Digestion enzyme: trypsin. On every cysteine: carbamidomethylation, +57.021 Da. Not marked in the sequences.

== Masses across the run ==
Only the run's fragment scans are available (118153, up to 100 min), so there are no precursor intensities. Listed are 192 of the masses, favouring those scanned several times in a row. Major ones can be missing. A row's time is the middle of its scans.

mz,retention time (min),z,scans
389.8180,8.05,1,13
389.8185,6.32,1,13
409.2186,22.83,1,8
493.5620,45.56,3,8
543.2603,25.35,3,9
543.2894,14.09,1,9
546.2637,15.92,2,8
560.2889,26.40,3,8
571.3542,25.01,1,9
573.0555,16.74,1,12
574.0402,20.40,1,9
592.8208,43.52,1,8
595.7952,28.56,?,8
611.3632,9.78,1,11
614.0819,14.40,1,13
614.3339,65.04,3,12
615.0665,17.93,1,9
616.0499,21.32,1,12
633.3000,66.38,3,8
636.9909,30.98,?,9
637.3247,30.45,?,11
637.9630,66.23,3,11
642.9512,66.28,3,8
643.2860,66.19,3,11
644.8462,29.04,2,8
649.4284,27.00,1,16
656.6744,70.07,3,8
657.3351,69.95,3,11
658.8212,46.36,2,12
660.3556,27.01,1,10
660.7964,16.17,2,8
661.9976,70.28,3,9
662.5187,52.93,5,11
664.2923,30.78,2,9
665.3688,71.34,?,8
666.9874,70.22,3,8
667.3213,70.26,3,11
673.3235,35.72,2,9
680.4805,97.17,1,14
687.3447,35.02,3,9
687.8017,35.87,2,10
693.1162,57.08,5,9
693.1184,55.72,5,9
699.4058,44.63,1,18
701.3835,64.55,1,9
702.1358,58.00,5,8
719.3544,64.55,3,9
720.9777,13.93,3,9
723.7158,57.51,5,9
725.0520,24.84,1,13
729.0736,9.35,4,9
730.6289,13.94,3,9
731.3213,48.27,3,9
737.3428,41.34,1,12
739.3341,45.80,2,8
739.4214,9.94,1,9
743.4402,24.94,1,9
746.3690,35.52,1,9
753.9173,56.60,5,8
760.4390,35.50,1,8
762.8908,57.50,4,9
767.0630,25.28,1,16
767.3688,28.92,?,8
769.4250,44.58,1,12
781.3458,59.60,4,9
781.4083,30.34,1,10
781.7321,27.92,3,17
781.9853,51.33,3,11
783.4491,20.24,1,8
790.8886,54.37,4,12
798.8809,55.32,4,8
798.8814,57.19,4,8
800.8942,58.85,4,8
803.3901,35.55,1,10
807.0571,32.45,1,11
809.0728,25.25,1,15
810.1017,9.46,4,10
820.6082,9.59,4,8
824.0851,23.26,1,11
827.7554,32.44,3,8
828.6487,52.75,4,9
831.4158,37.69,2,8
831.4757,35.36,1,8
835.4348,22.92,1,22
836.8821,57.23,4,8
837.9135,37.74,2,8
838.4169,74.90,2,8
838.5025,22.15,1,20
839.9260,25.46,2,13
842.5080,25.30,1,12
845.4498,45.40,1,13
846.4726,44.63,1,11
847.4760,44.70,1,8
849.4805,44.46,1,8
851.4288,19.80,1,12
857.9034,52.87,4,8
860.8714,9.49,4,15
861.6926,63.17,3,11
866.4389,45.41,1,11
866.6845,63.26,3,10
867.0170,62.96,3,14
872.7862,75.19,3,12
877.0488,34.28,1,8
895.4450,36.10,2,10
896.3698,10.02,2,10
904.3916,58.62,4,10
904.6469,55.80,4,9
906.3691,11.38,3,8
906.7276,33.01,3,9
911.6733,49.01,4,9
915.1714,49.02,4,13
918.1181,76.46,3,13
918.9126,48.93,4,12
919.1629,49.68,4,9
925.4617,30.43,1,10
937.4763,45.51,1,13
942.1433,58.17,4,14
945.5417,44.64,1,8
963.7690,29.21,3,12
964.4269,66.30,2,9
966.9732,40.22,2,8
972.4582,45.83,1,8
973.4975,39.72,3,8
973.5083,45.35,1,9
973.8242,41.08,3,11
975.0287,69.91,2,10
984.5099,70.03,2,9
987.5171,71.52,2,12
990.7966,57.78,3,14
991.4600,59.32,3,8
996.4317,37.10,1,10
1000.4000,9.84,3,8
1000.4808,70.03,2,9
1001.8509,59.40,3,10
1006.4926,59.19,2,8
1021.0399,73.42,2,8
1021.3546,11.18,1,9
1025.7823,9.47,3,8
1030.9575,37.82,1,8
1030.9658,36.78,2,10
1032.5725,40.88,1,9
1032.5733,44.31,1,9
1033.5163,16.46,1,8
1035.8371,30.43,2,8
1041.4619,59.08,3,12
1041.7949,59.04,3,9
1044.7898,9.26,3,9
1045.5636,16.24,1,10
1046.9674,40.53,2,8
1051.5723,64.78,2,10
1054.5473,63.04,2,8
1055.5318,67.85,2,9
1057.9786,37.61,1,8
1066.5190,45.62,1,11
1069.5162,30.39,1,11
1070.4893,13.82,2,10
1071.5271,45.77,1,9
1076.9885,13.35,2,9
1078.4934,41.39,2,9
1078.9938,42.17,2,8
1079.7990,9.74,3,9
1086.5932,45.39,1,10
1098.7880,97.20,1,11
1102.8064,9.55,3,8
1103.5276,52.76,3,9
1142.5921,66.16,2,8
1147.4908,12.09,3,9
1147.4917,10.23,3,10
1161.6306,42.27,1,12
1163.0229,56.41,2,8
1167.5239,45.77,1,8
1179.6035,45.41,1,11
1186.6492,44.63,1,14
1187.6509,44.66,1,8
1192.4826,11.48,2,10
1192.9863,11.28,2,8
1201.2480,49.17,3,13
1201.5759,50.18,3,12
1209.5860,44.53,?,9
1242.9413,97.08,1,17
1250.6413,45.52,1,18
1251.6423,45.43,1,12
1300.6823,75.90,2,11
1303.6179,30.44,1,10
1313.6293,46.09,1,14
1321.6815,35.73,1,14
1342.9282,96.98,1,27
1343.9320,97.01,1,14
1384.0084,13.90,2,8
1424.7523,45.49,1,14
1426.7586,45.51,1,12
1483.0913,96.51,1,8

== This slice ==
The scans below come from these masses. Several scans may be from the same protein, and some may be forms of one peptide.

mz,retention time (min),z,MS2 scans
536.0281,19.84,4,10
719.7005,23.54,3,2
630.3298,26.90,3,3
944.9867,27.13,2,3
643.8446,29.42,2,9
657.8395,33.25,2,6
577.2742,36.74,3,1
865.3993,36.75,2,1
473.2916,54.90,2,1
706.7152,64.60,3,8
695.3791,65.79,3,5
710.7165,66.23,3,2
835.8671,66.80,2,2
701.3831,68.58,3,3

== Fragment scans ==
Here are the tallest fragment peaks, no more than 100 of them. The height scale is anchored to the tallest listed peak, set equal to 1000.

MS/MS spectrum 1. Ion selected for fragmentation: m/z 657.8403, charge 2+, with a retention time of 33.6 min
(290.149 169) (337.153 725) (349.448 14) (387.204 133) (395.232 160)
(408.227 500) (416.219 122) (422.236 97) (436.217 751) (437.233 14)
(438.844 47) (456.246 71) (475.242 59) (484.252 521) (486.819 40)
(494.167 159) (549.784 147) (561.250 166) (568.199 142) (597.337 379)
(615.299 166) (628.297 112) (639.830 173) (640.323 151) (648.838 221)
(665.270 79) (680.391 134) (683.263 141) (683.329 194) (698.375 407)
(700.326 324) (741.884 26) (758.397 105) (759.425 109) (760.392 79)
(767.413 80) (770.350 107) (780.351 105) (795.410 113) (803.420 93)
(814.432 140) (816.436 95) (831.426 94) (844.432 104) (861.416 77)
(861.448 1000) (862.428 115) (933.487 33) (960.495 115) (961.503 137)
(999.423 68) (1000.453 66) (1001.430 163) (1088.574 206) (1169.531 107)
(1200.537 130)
Fragment annotation:
m/z 290.15: y2
m/z 484.25: y4
m/z 597.34: y5
m/z 861.45: y7
m/z 1088.57: y9
m/z 831.43: b7
m/z 337.15: b3-H2O
m/z 436.22: b4-H2O
m/z 700.33: b6-H2O
m/z 648.84: parent-H2O²⁺
Candidate: EPQVYTLPPS[+27.9949]R, good

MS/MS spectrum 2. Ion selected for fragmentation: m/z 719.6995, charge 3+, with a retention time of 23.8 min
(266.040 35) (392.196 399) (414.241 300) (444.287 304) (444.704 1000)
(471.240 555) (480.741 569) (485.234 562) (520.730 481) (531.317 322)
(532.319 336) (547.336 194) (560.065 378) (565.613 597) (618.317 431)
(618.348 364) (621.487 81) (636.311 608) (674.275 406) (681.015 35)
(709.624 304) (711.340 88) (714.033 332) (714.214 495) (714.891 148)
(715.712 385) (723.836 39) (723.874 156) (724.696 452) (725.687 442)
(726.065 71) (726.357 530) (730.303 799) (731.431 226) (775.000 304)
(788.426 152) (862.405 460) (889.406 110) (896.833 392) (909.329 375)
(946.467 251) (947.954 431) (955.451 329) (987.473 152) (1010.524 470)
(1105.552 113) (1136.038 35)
Fragment annotation:
m/z 444.29: y4
m/z 531.32: y5
m/z 618.35: y6
m/z 731.43: y7
m/z 946.47: y17²⁺
m/z 1010.52: y18²⁺
m/z 444.70: b7²⁺
m/z 987.47: b8
m/z 955.45: b17²⁺
m/z 485.23: b8-H2O²⁺
m/z 714.03: parent-NH3³⁺
Candidate: HKVYACEVTH[+15.9949]QGLSSPVTK, fair

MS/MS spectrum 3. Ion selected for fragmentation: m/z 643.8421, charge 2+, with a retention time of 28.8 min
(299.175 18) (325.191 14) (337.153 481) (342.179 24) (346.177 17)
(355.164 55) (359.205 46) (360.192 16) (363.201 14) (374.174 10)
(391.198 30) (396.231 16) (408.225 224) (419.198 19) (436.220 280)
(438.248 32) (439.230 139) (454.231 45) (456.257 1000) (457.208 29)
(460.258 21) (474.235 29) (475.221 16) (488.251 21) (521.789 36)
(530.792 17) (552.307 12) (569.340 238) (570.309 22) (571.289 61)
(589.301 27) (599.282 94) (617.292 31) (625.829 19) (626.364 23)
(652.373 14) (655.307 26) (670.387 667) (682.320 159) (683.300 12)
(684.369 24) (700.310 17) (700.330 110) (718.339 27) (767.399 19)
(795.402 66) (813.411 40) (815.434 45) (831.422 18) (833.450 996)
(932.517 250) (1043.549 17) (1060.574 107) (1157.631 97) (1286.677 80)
Compared with scan 1, the neutral mass is about 28.00 Da lighter. The peaks in common include that scan's b7. Shifted by that mass: scan 1's y4 to 456.26, y5 to 569.34, y7 to 833.45, y9 to 1060.57.
Fragment annotation:
m/z 359.21: y3
m/z 456.26: y4
m/z 569.34: y5
m/z 670.39: y6
m/z 833.45: y7
m/z 932.52: y8
m/z 1060.57: y9
m/z 530.79: y9²⁺
m/z 1157.63: y10
m/z 355.16: b3
m/z 454.23: b4
m/z 617.29: b5
m/z 718.34: b6
m/z 831.42: b7
m/z 342.18: y3-NH3
m/z 438.25: y4-H2O
m/z 439.23: y4-NH3
m/z 552.31: y5-NH3
m/z 652.37: y6-H2O
m/z 815.43: y7-H2O
m/z 408.23: y7-H2O²⁺
m/z 1043.55: y9-NH3
m/z 521.79: y9-H2O²⁺
m/z 570.31: y10-H2O²⁺
m/z 337.15: b3-H2O
m/z 436.22: b4-H2O
m/z 599.28: b5-H2O
m/z 700.33: b6-H2O
m/z 813.41: b7-H2O
m/z 589.30: a5
m/z 1286.68: parent
m/z 391.20: int QVY
m/z 488.25: int PQVY
Candidate: EPQVYTLPPSR, firm

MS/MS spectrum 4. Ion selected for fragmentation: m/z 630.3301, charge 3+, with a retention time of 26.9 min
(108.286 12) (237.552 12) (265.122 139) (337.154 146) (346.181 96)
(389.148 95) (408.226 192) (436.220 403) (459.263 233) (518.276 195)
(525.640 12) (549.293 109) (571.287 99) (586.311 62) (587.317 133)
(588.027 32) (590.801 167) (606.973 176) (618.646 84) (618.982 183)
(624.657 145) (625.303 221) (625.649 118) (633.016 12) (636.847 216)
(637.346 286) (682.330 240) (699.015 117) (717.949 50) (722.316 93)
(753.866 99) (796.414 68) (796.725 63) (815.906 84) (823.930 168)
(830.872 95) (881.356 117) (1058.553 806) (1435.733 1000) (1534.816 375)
Fragment annotation:
m/z 1058.55: y9
m/z 586.31: y10²⁺
m/z 636.85: y11²⁺
m/z 1435.73: y12
m/z 1534.82: y13
m/z 587.32: y15³⁺
m/z 337.15: b3-H2O
m/z 436.22: b4-H2O
m/z 624.66: parent-NH3³⁺
m/z 637.35: y11²⁺ M+1
Candidate: EPQVYTLP[+15.9949]PSRDELTK, speculative or EPQVYTLPP[+15.9949]SRDELTK, speculative

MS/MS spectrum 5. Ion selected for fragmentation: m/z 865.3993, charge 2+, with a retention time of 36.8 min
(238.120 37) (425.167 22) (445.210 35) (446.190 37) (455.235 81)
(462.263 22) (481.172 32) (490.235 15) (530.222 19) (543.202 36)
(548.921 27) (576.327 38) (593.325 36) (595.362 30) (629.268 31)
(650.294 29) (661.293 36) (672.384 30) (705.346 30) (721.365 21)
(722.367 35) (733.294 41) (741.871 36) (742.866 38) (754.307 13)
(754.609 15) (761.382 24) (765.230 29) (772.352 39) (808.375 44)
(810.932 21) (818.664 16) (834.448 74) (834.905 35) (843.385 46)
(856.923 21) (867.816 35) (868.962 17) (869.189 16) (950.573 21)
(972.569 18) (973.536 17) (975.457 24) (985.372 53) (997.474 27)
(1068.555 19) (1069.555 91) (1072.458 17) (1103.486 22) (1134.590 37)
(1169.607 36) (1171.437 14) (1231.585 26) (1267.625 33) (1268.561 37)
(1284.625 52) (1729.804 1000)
Fragment annotation:
m/z 462.26: y4
m/z 721.37: y6
m/z 834.45: y7
m/z 1068.56: y9
m/z 1169.61: y10
m/z 1284.63: y11
m/z 446.19: b4
m/z 733.29: b7
m/z 1268.56: b11
m/z 1267.63: y11-NH3
m/z 741.87: y13-NH3²⁺
m/z 543.20: b5-H2O
m/z 1729.80: parent
Candidate: DDSKN[+0.9840]TAYLQMN[+0.9840]SLK, fair

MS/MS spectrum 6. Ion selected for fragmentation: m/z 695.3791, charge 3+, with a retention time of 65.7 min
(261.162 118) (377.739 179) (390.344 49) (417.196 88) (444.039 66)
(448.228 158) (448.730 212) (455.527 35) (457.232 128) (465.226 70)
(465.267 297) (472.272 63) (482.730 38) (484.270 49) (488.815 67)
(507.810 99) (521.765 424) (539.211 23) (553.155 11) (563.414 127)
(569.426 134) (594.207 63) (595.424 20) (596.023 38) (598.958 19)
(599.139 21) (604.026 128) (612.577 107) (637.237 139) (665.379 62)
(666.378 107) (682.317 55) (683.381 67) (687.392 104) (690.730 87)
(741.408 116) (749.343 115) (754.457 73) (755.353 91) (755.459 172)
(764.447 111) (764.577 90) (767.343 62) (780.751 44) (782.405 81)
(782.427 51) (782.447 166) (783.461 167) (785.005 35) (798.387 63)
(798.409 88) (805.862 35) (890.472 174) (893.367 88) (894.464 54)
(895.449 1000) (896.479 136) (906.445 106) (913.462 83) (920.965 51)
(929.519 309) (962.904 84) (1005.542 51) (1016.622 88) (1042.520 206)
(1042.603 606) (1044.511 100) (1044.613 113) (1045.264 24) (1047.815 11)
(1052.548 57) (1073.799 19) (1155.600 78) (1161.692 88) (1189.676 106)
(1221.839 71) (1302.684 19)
Fragment annotation:
m/z 798.41: y7
m/z 895.45: y8
m/z 448.23: y8²⁺
m/z 1042.52: y9
m/z 521.77: y9²⁺
m/z 1155.60: y10
m/z 1302.68: y11
m/z 683.38: b7
m/z 782.45: b8
m/z 929.52: b9
m/z 465.27: b9²⁺
m/z 1042.60: b10
m/z 1189.68: b11
m/z 665.38: b7-H2O
m/z 764.45: b8-H2O
m/z 754.46: a8
m/z 539.21: int PSD[-18.0106]EQ
Candidate: RTVAAPSVFIFPPSD[-18.0106]EQLK, speculative or RTVAAPSVFIFPPSDE[-18.0106]QLK, speculative or RTVAAPSVFIFPPS[-18.0106]DEQLK, speculative

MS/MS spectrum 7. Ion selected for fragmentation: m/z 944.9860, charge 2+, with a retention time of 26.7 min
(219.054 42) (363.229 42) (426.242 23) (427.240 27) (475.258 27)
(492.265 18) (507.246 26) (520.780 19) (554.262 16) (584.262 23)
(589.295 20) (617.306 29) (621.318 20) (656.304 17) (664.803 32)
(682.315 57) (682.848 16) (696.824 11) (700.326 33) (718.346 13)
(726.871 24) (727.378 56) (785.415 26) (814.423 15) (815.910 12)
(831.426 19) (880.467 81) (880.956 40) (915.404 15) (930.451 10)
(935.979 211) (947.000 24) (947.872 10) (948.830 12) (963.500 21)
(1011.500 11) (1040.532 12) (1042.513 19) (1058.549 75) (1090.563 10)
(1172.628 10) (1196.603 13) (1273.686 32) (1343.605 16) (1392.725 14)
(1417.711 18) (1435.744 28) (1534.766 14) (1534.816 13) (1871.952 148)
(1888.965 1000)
Fragment annotation: none
Candidate: no peptide assigned

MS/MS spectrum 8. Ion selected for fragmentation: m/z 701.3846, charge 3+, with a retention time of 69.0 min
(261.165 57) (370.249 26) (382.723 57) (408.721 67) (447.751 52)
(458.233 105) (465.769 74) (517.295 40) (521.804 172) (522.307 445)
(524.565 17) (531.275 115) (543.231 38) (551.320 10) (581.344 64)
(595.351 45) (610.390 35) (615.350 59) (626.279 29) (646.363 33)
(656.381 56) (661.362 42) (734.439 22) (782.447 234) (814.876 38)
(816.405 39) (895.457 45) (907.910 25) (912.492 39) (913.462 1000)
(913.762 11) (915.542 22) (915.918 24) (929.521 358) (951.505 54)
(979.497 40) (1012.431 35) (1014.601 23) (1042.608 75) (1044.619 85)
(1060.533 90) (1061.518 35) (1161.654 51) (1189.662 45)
Fragment annotation:
m/z 517.30: y4
m/z 816.41: y7
m/z 913.46: y8
m/z 1060.53: y9
m/z 782.45: b8
m/z 929.52: b9
m/z 1042.61: b10
m/z 521.80: b10²⁺
m/z 1189.66: b11
m/z 595.35: b11²⁺
m/z 895.46: y8-H2O
m/z 382.72: b8-H2O²⁺
m/z 912.49: b9-NH3
m/z 1014.60: a10
Candidate: RTVAAPSVFIFPPSDEQLK, good

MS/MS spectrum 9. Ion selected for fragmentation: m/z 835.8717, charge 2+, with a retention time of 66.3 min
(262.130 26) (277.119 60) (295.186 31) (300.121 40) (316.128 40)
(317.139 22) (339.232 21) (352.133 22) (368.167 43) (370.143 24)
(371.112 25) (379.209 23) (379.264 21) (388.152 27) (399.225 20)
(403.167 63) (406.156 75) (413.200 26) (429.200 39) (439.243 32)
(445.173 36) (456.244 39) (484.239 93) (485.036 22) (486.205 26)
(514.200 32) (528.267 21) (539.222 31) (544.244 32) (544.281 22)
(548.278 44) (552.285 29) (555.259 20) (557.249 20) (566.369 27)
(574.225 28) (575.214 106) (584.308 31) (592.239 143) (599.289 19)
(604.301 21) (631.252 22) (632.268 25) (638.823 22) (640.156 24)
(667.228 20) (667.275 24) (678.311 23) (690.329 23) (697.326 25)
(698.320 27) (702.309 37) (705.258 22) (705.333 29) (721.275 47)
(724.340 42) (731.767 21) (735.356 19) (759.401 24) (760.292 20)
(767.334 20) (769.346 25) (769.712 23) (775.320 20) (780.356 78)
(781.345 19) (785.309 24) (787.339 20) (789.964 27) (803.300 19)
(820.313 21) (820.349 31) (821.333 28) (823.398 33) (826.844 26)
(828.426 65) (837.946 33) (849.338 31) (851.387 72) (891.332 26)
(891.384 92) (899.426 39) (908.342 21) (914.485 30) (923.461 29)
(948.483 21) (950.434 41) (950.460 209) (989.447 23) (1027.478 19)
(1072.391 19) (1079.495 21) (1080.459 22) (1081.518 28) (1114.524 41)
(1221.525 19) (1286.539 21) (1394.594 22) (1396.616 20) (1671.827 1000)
Fragment annotation:
m/z 277.12: y3
m/z 406.16: y4
m/z 592.24: y5
m/z 721.28: y6
m/z 820.35: y7
m/z 891.38: y8
m/z 368.17: b3
m/z 667.28: b6
m/z 780.36: b7
m/z 851.39: b8
m/z 950.46: b9
m/z 1079.50: b10
m/z 388.15: y4-H2O
m/z 574.23: y5-H2O
m/z 575.21: y5-NH3
m/z 1286.54: y12-NH3
m/z 823.40: a8
m/z 300.12: int PSD
m/z 399.23: int DIAV
m/z 413.20: int PSDI
m/z 445.17: int EWE
m/z 484.24: int PSDIA
m/z 544.24: int VEWE
Candidate: GFYPSDIAVEWESNG, firm

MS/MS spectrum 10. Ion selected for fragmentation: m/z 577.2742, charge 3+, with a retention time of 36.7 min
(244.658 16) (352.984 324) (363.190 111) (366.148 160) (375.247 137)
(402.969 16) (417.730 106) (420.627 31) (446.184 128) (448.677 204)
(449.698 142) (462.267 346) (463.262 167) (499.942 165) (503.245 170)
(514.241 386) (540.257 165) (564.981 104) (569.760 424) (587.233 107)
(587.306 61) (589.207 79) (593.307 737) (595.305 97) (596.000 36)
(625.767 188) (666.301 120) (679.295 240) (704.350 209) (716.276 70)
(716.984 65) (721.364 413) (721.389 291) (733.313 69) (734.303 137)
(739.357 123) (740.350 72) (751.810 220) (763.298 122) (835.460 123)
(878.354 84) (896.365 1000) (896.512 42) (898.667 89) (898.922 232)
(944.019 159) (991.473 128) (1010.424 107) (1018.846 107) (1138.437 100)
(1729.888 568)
Fragment annotation:
m/z 462.27: y4
m/z 593.31: y5
m/z 721.36: y6
m/z 417.73: y7²⁺
m/z 446.18: b4
m/z 733.31: b7
m/z 896.37: b8
m/z 448.68: b8²⁺
m/z 704.35: y6-NH3
m/z 716.28: b7-NH3
m/z 878.35: b8-H2O
m/z 625.77: b11-H2O²⁺
Candidate: DDSKN[+0.9840]TAYLQMN[+0.9840]SLK, fair

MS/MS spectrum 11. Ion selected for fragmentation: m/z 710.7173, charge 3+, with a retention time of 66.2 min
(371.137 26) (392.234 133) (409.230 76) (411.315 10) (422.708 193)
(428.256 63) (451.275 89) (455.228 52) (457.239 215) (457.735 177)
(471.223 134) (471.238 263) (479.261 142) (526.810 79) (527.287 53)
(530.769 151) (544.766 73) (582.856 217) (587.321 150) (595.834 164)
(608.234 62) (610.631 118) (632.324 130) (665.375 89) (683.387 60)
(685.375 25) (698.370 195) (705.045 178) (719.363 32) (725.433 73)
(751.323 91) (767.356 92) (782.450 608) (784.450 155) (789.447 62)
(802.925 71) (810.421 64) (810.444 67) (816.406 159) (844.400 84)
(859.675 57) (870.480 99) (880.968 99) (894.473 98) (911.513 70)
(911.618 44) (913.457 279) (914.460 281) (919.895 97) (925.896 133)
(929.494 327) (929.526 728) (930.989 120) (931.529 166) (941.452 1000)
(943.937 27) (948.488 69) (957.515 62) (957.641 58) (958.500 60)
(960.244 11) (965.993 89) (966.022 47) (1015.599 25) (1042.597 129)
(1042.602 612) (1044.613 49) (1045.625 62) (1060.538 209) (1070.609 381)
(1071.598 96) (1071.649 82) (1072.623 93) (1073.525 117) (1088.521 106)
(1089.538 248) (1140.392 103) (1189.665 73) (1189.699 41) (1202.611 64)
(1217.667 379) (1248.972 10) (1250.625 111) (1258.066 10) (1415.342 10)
Fragment annotation:
m/z 632.32: y5
m/z 844.40: y7
m/z 422.71: y7²⁺
m/z 941.45: y8
m/z 471.24: y8²⁺
m/z 1088.52: y9
m/z 544.77: y9²⁺
m/z 816.41: y14²⁺
m/z 428.26: b4
m/z 683.39: b7
m/z 782.45: b8
m/z 929.53: b9
m/z 1042.60: b10
m/z 1189.67: b11
m/z 665.38: b7-H2O
m/z 911.51: b9-H2O
m/z 705.05: parent-NH3³⁺
Candidate: RTVAAPSVFIFPPS[+27.9949]DEQLK, speculative

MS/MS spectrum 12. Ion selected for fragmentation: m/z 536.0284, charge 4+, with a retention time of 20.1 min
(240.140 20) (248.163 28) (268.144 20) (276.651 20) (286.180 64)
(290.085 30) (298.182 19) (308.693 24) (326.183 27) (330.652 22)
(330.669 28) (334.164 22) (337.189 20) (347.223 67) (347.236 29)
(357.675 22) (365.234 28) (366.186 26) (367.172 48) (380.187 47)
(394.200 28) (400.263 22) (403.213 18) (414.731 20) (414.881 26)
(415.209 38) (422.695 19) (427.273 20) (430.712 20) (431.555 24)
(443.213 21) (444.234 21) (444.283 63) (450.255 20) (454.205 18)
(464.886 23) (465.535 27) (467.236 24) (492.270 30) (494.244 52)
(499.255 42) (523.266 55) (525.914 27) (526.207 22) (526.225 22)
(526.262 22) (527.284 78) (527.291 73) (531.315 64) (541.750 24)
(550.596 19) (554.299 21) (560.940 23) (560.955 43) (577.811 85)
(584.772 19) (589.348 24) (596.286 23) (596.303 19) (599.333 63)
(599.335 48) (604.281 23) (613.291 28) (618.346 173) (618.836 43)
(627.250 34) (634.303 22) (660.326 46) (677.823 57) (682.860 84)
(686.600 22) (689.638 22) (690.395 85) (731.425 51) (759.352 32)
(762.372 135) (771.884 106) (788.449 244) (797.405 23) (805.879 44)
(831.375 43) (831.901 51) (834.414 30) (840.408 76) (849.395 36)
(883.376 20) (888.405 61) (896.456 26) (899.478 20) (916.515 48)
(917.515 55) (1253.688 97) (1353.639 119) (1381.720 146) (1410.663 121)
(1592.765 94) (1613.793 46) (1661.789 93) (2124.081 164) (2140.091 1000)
Fragment annotation:
m/z 248.16: y2
m/z 347.22: y3
m/z 444.28: y4
m/z 531.32: y5
m/z 618.35: y6
m/z 731.43: y7
m/z 788.45: y8
m/z 916.52: y9
m/z 527.29: y10²⁺
m/z 577.81: y11²⁺
m/z 1253.69: y12
m/z 771.88: y14²⁺
m/z 1613.79: y15
m/z 365.23: b3
m/z 599.33: b5
m/z 759.35: b6
m/z 380.19: b6²⁺
m/z 888.41: b7
m/z 494.24: b8²⁺
m/z 613.29: b10²⁺
m/z 1353.64: b11
m/z 1410.66: b12
m/z 762.37: b13²⁺
m/z 805.88: b14²⁺
m/z 849.40: b15²⁺
m/z 899.48: y9-NH3
m/z 618.84: y12-NH3²⁺
m/z 682.86: y13-H2O²⁺
m/z 604.28: b10-H2O²⁺
m/z 1592.77: b14-H2O
m/z 840.41: b15-H2O²⁺
m/z 367.17: int THQ
m/z 917.52: y9 M+1
Candidate: HKVYACEVTHQGLSSPVTK, firm

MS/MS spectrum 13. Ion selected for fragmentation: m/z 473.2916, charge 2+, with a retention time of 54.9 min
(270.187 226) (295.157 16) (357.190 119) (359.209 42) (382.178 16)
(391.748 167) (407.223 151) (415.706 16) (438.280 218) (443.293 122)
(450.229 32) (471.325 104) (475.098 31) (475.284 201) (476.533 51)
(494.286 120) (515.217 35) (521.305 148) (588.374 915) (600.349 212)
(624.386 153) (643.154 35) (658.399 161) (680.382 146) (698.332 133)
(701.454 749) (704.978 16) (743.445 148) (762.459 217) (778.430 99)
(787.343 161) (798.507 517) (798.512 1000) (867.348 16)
Fragment annotation:
m/z 475.28: y4
m/z 588.37: y5
m/z 701.45: y6
m/z 798.51: y7
m/z 600.35: b5
Candidate: FPLIEAKK, firm

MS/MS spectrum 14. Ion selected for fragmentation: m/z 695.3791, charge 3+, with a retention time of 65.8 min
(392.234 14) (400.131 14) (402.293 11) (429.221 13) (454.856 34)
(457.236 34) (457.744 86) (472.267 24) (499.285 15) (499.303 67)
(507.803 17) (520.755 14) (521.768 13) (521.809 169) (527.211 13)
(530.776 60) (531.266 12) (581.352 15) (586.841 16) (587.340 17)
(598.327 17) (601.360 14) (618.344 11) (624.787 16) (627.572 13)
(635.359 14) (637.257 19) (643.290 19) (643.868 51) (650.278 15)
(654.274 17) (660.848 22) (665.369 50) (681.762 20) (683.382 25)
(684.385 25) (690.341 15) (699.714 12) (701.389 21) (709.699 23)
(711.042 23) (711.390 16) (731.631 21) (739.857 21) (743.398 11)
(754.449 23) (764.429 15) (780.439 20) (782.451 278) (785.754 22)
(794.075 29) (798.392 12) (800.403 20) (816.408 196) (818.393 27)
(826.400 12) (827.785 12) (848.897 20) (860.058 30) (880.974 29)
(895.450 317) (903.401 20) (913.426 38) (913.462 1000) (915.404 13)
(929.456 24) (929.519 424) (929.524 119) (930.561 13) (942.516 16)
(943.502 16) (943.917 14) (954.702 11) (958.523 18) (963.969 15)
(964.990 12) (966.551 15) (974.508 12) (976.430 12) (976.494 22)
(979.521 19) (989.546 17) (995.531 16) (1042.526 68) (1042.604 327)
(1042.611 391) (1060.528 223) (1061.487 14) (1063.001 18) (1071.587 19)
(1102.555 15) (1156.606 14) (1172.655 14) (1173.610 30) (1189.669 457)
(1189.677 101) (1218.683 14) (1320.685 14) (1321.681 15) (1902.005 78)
Fragment annotation: none
Candidate: unassigned

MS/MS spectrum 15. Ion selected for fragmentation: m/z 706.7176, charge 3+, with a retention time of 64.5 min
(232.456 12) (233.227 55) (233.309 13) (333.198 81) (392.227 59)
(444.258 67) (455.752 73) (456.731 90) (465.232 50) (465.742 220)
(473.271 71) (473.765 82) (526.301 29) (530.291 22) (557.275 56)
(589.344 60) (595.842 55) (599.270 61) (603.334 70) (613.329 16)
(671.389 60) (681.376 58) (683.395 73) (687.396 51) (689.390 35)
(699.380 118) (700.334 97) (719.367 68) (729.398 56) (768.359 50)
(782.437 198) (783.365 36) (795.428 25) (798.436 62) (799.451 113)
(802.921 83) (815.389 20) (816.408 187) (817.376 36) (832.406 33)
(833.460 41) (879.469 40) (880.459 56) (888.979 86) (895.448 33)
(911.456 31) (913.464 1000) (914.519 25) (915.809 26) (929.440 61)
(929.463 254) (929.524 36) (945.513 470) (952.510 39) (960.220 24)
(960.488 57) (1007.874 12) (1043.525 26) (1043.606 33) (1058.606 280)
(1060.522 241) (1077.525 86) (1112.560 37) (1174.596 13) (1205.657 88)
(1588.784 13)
Fragment annotation: none
Candidate: unassigned

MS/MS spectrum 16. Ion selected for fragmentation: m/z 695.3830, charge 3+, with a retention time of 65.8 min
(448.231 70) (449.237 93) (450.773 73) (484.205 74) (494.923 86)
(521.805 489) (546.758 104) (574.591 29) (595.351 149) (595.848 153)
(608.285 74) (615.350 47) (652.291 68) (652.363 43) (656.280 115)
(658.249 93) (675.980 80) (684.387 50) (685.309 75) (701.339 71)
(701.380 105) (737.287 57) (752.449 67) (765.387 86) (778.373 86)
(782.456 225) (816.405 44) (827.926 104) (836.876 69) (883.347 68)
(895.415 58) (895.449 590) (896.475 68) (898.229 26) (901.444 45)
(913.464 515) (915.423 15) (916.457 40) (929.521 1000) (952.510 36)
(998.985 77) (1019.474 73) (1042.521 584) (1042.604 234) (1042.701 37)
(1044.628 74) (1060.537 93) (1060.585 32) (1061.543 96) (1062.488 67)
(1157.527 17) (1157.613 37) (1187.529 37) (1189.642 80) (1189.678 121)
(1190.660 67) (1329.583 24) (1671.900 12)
Fragment annotation:
m/z 701.34: y6
m/z 895.45: y8
m/z 448.23: y8²⁺
m/z 1042.52: y9
m/z 701.38: y12²⁺
m/z 782.46: b8
m/z 929.52: b9
m/z 1042.60: b10
m/z 521.81: b10²⁺
m/z 1189.68: b11
m/z 595.35: b11²⁺
m/z 652.29: int PSD[-18.0106]EQL
m/z 595.85: b11²⁺ M+1
Candidate: RTVAAPSVFIFPPSD[-18.0106]EQLK, speculative or RTVAAPSVFIFPPSDE[-18.0106]QLK, speculative or RTVAAPSVFIFPPS[-18.0106]DEQLK, speculative

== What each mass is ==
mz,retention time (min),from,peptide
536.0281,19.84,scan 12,HKVYACEVTHQGLSSPVTK
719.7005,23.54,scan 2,HKVYACEVTH[+15.9949]QGLSSPVTK (uncertain)
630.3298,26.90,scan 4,EPQVYTLP[+15.9949]PSRDELTK (only a guess)
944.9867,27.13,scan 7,unassigned
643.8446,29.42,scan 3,EPQVYTLPPSR
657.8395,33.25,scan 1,EPQVYTLPPS[+27.9949]R
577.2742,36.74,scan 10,DDSKN[+0.9840]TAYLQMN[+0.9840]SLK (uncertain)
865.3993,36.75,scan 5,DDSKN[+0.9840]TAYLQMN[+0.9840]SLK (uncertain)
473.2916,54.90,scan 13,FPLIEAKK
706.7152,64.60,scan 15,unassigned
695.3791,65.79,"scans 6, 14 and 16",RTVAAPSVFIFPPSD[-18.0106]EQLK (only a guess)
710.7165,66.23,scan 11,RTVAAPSVFIFPPS[+27.9949]DEQLK (only a guess)
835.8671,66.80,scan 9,GFYPSDIAVEWESNG
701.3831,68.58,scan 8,RTVAAPSVFIFPPSDEQLK